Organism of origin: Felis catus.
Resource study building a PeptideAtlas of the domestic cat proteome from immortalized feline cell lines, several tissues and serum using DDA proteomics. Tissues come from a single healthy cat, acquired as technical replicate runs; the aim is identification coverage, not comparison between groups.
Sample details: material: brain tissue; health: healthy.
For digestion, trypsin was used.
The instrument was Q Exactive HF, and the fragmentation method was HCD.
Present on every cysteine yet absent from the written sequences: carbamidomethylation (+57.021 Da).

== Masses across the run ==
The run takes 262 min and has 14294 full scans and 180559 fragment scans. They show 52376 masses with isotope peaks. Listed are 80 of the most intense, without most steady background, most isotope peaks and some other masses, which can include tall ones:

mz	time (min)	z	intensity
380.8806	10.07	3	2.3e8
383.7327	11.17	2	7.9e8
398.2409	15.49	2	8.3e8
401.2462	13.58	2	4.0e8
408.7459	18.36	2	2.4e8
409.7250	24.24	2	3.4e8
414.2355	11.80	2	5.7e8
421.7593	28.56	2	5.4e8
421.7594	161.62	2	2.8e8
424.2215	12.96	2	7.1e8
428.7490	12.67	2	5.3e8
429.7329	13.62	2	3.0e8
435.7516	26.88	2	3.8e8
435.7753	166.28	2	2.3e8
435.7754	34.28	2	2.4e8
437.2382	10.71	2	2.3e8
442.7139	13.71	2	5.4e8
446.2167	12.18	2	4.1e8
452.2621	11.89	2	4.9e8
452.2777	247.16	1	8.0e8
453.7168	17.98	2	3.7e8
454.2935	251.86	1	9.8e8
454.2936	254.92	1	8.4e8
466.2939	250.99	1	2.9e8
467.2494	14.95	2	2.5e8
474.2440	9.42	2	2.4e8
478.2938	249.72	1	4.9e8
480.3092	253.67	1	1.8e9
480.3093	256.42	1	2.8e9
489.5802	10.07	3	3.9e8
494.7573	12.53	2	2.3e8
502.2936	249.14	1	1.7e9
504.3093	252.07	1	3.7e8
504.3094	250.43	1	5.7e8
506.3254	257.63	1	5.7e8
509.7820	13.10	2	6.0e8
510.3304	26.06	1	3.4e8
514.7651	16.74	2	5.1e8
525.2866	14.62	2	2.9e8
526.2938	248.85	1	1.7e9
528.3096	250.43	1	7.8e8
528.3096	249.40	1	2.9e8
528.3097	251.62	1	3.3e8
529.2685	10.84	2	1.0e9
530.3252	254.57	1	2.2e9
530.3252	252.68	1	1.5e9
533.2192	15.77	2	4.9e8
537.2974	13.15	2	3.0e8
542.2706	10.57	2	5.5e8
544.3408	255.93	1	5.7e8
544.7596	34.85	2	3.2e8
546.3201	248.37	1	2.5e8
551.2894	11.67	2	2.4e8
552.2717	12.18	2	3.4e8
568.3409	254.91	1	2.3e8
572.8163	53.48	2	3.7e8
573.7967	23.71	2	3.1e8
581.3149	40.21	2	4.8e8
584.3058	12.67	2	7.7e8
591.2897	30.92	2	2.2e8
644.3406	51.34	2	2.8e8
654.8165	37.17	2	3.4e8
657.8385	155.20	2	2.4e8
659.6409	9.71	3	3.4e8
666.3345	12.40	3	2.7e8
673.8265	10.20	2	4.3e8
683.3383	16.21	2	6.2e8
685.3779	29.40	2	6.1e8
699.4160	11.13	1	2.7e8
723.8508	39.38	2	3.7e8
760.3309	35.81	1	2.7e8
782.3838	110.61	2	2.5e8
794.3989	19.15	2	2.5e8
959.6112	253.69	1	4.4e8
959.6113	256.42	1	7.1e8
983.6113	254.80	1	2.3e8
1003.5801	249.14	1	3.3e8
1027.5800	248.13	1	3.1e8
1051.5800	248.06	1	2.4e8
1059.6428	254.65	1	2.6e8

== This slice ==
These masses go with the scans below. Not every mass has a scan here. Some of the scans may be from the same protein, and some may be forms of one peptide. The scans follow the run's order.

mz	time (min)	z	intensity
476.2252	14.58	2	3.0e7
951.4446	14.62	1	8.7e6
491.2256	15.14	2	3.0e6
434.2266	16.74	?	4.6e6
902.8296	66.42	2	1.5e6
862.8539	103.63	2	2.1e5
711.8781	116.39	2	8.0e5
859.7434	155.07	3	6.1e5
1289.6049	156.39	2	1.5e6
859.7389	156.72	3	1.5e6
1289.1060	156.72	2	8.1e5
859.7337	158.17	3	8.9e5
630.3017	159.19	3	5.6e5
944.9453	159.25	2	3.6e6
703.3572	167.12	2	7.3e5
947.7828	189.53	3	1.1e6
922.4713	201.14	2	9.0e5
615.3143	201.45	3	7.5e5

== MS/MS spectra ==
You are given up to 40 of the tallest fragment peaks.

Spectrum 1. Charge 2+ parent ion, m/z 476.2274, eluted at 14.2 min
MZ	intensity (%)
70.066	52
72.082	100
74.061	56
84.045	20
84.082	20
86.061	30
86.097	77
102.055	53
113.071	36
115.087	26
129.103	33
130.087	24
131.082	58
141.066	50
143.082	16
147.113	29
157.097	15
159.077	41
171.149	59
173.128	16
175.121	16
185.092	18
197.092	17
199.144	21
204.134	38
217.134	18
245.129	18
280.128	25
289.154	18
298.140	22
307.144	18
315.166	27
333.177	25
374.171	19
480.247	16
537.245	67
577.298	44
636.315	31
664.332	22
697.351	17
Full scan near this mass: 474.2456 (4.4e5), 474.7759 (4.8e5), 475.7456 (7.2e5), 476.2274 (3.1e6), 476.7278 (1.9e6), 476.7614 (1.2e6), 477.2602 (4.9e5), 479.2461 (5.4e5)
Candidate: GTESPFEGK
Confidence: 0.99
Matched peaks:
mz,ion
147.113,y1
204.134,y2
333.177,y3
480.247,y4
577.298,y5
289.154,y5^2
664.332,y6
159.077,b2
129.103,y1-H2O
130.087,y1-NH3
315.166,y3-H2O
141.066,b2-H2O
131.082,a2
374.171,int PFE
70.066,immonium P
74.061,immonium T
84.045,immonium E-H2O
84.082,immonium K-NH3
102.055,immonium E

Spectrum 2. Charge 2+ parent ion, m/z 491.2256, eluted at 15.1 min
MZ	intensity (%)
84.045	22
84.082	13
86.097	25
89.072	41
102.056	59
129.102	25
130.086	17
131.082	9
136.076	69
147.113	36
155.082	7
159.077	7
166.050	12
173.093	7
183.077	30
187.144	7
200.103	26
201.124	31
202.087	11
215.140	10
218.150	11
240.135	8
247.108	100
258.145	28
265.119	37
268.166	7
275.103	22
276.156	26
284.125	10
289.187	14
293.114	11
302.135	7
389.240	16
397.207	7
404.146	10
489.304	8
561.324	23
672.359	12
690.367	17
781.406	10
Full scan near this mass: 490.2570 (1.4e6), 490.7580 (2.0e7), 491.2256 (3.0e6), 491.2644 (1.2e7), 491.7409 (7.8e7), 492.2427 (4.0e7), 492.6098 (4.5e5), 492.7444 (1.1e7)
Candidate: DLTTSGMEK
Confidence: 0.50
Matched peaks:
mz,ion
147.113,y1
276.156,y2
129.102,y1-H2O
130.086,y1-NH3
258.145,y2-H2O
201.124,a2
84.045,immonium E-H2O
84.082,immonium K-NH3
86.097,immonium L/I
102.056,immonium E

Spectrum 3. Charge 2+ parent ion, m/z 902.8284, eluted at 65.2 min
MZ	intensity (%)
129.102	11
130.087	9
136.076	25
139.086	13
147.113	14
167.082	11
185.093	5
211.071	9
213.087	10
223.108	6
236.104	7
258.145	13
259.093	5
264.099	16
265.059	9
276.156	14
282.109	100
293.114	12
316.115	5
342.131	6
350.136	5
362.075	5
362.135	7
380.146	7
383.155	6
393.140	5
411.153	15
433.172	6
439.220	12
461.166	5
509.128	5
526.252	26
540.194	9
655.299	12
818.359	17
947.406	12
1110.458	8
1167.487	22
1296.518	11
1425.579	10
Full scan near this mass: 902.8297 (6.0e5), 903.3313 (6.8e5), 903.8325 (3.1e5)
Candidate: S(ph)PDEEGYEYESYEK
Confidence: 0.90
Matched peaks:
mz,ion
147.113,y1
276.156,y2
439.220,y3
526.252,y4
655.299,y5
818.359,y6
947.406,y7
1110.458,y8
1167.487,y9
1425.579,y11
265.059,b2
509.128,b4
129.102,y1-H2O
130.087,y1-NH3
258.145,y2-H2O
167.082,b2-H3PO4
282.109,b3-H3PO4
362.075,b3-H2O
411.153,b4-H3PO4
540.194,b5-H3PO4
185.093,int PD-CO
213.087,int PD
259.093,int EE
293.114,int YE
316.115,int EEG
342.131,int PDE
350.136,int EGY
362.135,int YES-H2O
380.146,int YES
136.076,immonium Y

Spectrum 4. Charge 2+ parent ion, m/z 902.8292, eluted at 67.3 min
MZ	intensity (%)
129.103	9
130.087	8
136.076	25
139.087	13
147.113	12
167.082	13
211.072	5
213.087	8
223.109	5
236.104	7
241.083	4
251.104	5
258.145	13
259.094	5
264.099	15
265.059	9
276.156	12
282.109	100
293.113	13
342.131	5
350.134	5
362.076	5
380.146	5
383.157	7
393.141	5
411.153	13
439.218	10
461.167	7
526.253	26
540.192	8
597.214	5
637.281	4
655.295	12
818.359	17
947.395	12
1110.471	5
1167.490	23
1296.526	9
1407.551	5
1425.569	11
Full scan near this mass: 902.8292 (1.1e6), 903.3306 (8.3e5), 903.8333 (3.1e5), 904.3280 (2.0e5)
The same precursor as scan 3, but 2 min later. Shared peaks include scan 3's y3, y4, y5, y6, y7, y8, y9 and y11.
Candidate: S(ph)PDEEGYEYESYEK
Confidence: 0.90
Matched peaks:
mz,ion
147.113,y1
276.156,y2
439.218,y3
526.253,y4
655.295,y5
818.359,y6
947.395,y7
1110.471,y8
1167.490,y9
1296.526,y10
1425.569,y11
265.059,b2
129.103,y1-H2O
130.087,y1-NH3
258.145,y2-H2O
637.281,y5-H2O
1407.551,y11-H2O
167.082,b2-H3PO4
282.109,b3-H3PO4
362.076,b3-H2O
411.153,b4-H3PO4
540.192,b5-H3PO4
597.214,b6-H3PO4
213.087,int PD
223.109,int SY-CO
241.083,int EE-H2O
251.104,int SY
259.094,int EE
293.113,int YE
342.131,int PDE
350.134,int EGY
380.146,int YES
136.076,immonium Y

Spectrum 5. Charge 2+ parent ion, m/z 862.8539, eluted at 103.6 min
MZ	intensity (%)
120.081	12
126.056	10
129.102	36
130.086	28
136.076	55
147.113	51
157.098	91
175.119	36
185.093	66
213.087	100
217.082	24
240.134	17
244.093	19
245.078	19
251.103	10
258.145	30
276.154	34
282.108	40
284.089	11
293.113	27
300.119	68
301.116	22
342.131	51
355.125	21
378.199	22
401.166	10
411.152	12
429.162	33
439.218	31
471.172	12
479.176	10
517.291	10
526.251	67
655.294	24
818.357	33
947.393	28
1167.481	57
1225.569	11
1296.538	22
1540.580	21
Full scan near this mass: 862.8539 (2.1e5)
Against scan 3, this peptide measures about 79.95 Da lighter. Recurring here: that scan's y1, y2, y3, y4, y5, y6, y7 and y9.
Candidate: SPDEEGYEYESYEK
Confidence: 0.99
Matched peaks:
mz,ion
147.113,y1
276.154,y2
439.218,y3
526.251,y4
655.294,y5
818.357,y6
947.393,y7
1167.481,y9
1296.538,y10
185.093,b2
300.119,b3
429.162,b4
129.102,y1-H2O
130.086,y1-NH3
258.145,y2-H2O
282.108,b3-H2O
411.152,b4-H2O
157.098,a2
401.166,a4
213.087,int PD
217.082,int ES
245.078,int DE
251.103,int SY
293.113,int YE
342.131,int PDE
471.172,int PDEE
479.176,int EEGY
136.076,immonium Y

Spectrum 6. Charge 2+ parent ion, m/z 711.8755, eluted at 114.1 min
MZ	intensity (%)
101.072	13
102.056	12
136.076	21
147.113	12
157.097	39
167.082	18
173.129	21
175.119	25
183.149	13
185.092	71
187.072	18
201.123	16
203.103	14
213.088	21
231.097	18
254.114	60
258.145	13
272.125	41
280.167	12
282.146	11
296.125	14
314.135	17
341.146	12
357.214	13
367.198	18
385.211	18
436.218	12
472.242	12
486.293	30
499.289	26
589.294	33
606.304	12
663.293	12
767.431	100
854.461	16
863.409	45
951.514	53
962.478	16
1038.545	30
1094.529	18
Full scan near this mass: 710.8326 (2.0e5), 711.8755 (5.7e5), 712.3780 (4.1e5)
Candidate: SPSLSPSPPSPIEK
Confidence: 0.99
Matched peaks:
mz,ion
147.113,y1
486.293,y4
767.431,y7
854.461,y8
951.514,y9
1038.545,y10
185.092,b2
272.125,b3
385.211,b4
472.242,b5
258.145,y2-H2O
167.082,b2-H2O
254.114,b3-H2O
367.198,b4-H2O
157.097,a2
357.214,a4
173.129,int SL-CO
201.123,int SL
282.146,int PSP
102.056,immonium E

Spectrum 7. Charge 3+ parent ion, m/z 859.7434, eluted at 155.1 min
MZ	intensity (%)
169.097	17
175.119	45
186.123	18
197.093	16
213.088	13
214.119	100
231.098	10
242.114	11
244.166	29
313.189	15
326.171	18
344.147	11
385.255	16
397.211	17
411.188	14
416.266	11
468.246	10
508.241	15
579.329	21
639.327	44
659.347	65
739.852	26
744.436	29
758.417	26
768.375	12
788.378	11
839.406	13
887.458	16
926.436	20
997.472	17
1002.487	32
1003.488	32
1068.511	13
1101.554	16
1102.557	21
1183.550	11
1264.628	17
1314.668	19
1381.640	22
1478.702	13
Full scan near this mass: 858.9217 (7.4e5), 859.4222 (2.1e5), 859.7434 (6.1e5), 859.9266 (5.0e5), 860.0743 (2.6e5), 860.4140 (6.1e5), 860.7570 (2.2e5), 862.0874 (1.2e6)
Candidate: ETIAACPTASPPPTDAASAEPYGFR
Confidence: 0.99
Matched peaks:
mz,ion
175.119,y1
639.327,y5
768.375,y6
839.406,y7
926.436,y8
997.472,y9
1068.511,y10
1183.550,y11
1381.640,y13
1478.702,y14
739.852,y14^2
788.378,y15^2
231.098,b2
213.088,b2-H2O
326.171,b3-H2O
397.211,b4-H2O
468.246,b5-H2O
411.188,int PPTD
508.241,int PPPTD

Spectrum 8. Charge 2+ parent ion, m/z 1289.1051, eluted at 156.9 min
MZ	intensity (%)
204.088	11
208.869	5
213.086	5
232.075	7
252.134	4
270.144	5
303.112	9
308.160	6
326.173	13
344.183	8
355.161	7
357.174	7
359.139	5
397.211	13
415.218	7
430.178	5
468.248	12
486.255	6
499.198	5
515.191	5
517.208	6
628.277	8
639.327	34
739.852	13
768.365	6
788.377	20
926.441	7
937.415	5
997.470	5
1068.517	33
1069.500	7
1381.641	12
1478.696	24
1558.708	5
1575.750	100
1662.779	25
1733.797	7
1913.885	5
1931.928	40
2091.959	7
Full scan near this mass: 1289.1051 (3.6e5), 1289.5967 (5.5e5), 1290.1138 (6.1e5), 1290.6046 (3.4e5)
Same neutral mass as scan 7, at another charge, but 2 min later. Recurring here: scan 7's y6, y8, y9, y10, y13, y14, y14^2 and y15^2.
Candidate: ETIAACPTASPPPTDAASAEPYGFR
Confidence: 0.99
Matched peaks:
mz,ion
639.327,y5
768.365,y6
926.441,y8
997.470,y9
1068.517,y10
1381.641,y13
1478.696,y14
739.852,y14^2
1575.750,y15
788.377,y15^2
1662.779,y16
1931.928,y19
2091.959,y20
344.183,b3
415.218,b4
486.255,b5
1558.708,y15-NH3
213.086,b2-H2O
326.173,b3-H2O
397.211,b4-H2O
468.248,b5-H2O
628.277,b6-H2O
232.075,int AC
252.134,int PTA-H2O
270.144,int PTA
303.112,int AAC
359.139,int CPT
430.178,int ACPT

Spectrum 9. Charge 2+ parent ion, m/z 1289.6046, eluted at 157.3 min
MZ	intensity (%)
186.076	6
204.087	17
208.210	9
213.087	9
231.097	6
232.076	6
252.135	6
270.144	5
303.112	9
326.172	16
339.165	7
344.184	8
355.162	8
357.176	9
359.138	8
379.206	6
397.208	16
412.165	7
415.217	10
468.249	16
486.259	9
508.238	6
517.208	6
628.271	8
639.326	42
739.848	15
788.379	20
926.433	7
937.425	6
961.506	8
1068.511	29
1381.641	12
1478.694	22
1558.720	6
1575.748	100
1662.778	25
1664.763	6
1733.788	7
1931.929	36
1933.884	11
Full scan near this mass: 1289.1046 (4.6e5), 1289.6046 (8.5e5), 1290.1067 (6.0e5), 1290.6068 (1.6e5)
Candidate: ETIAACPTASPPPTDAASAEPYGFR as its M+1 isotope
Confidence: 0.99
Matched peaks:
mz,ion
379.206,y3
639.326,y5
926.433,y8
1068.511,y10
1381.641,y13
1478.694,y14
739.848,y14^2
1575.748,y15
788.379,y15^2
1662.778,y16
1733.788,y17
1931.929,y19
231.097,b2
344.184,b3
415.217,b4
486.259,b5
1558.720,y15-NH3
213.087,b2-H2O
326.172,b3-H2O
397.208,b4-H2O
468.249,b5-H2O
628.271,b6-H2O
232.076,int AC
252.135,int PTA-H2O
270.144,int PTA
303.112,int AAC
357.176,int PTAS
359.138,int CPT
508.238,int PPPTD

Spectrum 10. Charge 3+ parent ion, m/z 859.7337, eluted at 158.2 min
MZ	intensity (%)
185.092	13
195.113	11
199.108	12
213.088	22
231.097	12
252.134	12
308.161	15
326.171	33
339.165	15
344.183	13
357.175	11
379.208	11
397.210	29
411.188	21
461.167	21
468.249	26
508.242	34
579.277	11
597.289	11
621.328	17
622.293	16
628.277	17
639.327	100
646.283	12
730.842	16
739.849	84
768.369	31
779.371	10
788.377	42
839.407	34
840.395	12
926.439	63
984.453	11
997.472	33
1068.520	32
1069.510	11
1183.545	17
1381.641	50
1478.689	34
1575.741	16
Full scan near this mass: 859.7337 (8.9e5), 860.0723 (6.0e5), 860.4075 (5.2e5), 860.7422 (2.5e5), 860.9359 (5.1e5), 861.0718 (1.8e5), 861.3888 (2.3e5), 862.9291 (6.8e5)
Same neutral mass as scan 8, at another charge. The peaks in common include that scan's y8, y9, y10, y13, y14, y14^2, y15 and y15^2.
Candidate: ETIAACPTASPPPTDAASAEPYGFR
Confidence: 0.99
Matched peaks:
mz,ion
379.208,y3
639.327,y5
768.369,y6
839.407,y7
926.439,y8
997.472,y9
1068.520,y10
1183.545,y11
1381.641,y13
1478.689,y14
739.849,y14^2
1575.741,y15
788.377,y15^2
231.097,b2
344.183,b3
646.283,b6
622.293,y5-NH3
730.842,y14-H2O^2
779.371,y15-H2O^2
213.088,b2-H2O
326.171,b3-H2O
397.210,b4-H2O
468.249,b5-H2O
628.277,b6-H2O
984.453,b10-H2O
185.092,int SP
195.113,int PP
199.108,int PT
357.175,int PTAS
411.188,int PPTD
508.242,int PPPTD
579.277,int PPPTDA

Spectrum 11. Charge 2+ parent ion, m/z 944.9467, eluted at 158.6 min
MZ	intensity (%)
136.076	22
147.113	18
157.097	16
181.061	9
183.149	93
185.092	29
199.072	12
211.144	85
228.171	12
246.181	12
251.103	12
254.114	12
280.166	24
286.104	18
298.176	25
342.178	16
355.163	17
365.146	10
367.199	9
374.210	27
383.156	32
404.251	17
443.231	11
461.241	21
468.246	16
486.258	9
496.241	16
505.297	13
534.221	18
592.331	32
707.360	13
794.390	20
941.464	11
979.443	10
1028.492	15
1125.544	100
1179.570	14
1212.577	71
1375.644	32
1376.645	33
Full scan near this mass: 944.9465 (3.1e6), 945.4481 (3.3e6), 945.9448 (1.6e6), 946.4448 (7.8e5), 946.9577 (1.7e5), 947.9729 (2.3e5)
Candidate: ESSPLYSPSFSDSTSAVK
Confidence: 0.99
Matched peaks:
mz,ion
147.113,y1
246.181,y2
404.251,y4
505.297,y5
592.331,y6
707.360,y7
794.390,y8
941.464,y9
1028.492,y10
1125.544,y11
1212.577,y12
1375.644,y13
228.171,y2-H2O
199.072,b2-H2O
286.104,b3-H2O
383.156,b4-H2O
496.241,b5-H2O
157.097,int SP-CO
183.149,int PL-CO
185.092,int SP
211.144,int PL
251.103,int YS
280.166,int SPL-H2O
298.176,int SPL
374.210,int PLY
461.241,int SPLY
534.221,int PSFSD
136.076,immonium Y
1376.645,y13 M+1

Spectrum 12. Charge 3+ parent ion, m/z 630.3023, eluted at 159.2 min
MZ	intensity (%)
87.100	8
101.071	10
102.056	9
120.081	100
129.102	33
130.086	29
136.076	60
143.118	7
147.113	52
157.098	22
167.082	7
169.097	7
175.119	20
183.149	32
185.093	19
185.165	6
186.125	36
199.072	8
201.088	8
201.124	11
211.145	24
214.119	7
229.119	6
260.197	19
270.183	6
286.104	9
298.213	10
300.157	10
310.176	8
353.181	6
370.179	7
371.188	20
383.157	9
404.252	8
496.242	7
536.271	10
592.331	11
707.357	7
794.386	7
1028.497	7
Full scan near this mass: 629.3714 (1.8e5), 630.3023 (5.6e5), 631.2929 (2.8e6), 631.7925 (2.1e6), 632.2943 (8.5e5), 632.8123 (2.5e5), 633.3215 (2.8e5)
Same neutral mass as scan 11, in a different charge state. Recurring here: that scan's y1, y4, y6, y7, y8 and y10.
Candidate: ESSPLYSPSFSDSTSAVK
Confidence: 0.90
Matched peaks:
mz,ion
147.113,y1
404.252,y4
592.331,y6
707.357,y7
794.386,y8
1028.497,y10
129.102,y1-H2O
130.086,y1-NH3
199.072,b2-H2O
286.104,b3-H2O
383.157,b4-H2O
496.242,b5-H2O
102.056,a1
157.098,int SP-CO
167.082,int SP-H2O
183.149,int PL-CO
185.093,int SP
211.145,int PL
120.081,immonium F
136.076,immonium Y

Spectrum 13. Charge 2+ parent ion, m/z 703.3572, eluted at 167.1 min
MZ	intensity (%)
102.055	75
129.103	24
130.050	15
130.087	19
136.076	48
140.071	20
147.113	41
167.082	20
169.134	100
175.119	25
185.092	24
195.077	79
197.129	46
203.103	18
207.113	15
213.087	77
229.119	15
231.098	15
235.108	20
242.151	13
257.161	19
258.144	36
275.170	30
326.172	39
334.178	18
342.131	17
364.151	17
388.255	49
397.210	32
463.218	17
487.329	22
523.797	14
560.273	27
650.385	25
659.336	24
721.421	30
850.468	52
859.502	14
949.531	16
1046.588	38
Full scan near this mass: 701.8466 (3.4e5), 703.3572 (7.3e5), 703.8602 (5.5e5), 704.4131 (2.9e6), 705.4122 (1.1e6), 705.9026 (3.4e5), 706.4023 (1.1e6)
Candidate: ETEPVEAYVLQK
Confidence: 0.99
Matched peaks:
mz,ion
147.113,y1
275.170,y2
388.255,y3
487.329,y4
650.385,y5
721.421,y6
850.468,y7
949.531,y8
1046.588,y9
523.797,y9^2
231.098,b2
129.103,y1-H2O
130.087,y1-NH3
257.161,y2-H2O
258.144,y2-NH3
213.087,b2-H2O
342.131,b3-H2O
102.055,a1
203.103,a2
169.134,int PV-CO
197.129,int PV
207.113,int AY-CO
229.119,int VE
235.108,int AY
242.151,int LQ
326.172,int EPV
334.178,int AYV
364.151,int EAY
397.210,int PVEA
463.218,int VEAY
560.273,int PVEAY
659.336,int PVEAYV
136.076,immonium Y

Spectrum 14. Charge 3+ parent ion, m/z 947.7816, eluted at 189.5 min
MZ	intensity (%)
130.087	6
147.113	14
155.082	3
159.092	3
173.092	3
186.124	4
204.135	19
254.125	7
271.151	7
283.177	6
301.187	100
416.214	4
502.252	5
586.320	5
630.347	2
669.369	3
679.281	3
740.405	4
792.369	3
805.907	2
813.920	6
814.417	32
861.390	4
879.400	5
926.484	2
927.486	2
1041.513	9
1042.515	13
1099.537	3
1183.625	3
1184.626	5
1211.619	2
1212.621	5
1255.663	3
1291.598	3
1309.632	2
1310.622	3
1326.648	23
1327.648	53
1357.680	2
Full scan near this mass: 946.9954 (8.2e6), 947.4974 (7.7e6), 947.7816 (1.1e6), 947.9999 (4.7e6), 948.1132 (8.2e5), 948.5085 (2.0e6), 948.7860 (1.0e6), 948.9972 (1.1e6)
Candidate: (pyro)-QGFPHEISPISDMTSTGLSQDKPEEK
Confidence: 0.90
Matched peaks:
mz,ion
147.113,y1
502.252,y4
630.347,y5
679.281,b6
792.369,b7
879.400,b8
1291.598,b12
130.087,y1-NH3
861.390,b8-H2O

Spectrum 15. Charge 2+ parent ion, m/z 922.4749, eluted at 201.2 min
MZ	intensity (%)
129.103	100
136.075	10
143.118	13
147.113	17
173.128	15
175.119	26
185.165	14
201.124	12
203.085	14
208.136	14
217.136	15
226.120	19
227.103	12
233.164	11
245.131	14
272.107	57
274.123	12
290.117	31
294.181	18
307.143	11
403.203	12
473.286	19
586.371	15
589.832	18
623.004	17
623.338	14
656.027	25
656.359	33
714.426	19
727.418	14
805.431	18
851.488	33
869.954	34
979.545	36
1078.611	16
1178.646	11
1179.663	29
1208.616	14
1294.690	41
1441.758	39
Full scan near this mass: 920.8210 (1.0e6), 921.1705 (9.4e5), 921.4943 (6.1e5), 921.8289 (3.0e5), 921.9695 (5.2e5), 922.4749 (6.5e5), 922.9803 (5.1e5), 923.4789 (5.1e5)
Candidate: ASMLFDTVQHQLALNR
Confidence: 0.99
Matched peaks:
mz,ion
175.119,y1
473.286,y4
586.371,y5
714.426,y6
851.488,y7
979.545,y8
1078.611,y9
1179.663,y10
1294.690,y11
1441.758,y12
290.117,b3
403.203,b4
272.107,b3-H2O
173.128,int TV-CO
201.124,int TV
217.136,int ML-CO
245.131,int ML

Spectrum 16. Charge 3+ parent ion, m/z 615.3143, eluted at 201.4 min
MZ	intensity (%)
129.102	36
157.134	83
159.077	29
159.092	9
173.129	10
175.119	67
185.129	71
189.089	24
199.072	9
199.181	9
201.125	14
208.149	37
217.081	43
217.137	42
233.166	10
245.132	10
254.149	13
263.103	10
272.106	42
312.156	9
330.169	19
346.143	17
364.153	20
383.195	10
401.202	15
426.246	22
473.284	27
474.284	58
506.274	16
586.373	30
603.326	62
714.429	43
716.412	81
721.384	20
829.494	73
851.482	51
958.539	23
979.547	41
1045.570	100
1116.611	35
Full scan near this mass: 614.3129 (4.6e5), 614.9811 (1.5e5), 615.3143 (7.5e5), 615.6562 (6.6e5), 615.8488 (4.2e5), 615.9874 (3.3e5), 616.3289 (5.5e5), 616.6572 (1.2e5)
Same neutral mass as scan 15, at another charge and at about the same time. Recurring here: scan 15's y1, y4, y5, y6, y7 and y8.
Candidate: ASMLFDTVQHQLALNR
Confidence: 0.90
Matched peaks:
mz,ion
175.119,y1
473.284,y4
586.373,y5
714.429,y6
851.482,y7
426.246,y7^2
979.547,y8
721.384,y12^2
159.077,b2
272.106,b3-H2O
346.143,int FDT-H2O
364.153,int FDT

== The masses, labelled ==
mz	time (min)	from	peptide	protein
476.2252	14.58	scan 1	GTESPFEGK	MAP1B
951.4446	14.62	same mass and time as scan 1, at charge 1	GTESPFEGK	MAP1B
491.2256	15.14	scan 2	DLTTSGMEK (only a guess)	MAP1B, if the peptide is right
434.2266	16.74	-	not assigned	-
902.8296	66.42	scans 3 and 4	S(ph)PDEEGYEYESYEK	MAP1B
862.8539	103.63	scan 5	SPDEEGYEYESYEK	MAP1B
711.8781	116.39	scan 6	SPSLSPSPPSPIEK	MAP1B
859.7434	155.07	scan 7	ETIAACPTASPPPTDAASAEPYGFR	MAP1B
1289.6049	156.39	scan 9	ETIAACPTASPPPTDAASAEPYGFR as its M+1 isotope	MAP1B
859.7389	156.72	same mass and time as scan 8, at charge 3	ETIAACPTASPPPTDAASAEPYGFR	MAP1B
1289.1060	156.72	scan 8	ETIAACPTASPPPTDAASAEPYGFR	MAP1B
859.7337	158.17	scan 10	ETIAACPTASPPPTDAASAEPYGFR	MAP1B
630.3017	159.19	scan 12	ESSPLYSPSFSDSTSAVK	MAP1B
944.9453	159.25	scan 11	ESSPLYSPSFSDSTSAVK	MAP1B
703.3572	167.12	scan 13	ETEPVEAYVLQK	MAP1B
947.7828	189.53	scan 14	(pyro)-QGFPHEISPISDMTSTGLSQDKPEEK	MAP1B
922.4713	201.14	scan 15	ASMLFDTVQHQLALNR	MAP1B
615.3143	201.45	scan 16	ASMLFDTVQHQLALNR	MAP1B

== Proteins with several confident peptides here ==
- Scans 1, 3, 4, 5, 6, 7, 8, 9, 10, 11, 12, 13, 14, 15 and 16: 8 peptides of Microtubule associated protein 1B (MAP1B, A0ABI7Y8G7). These scans cover residues 869-880, 1258-1271, 1426-1434, 1438-1463, 1793-1851 and 1883-1896 of its 2471 residues. Scan 2 may belong here too.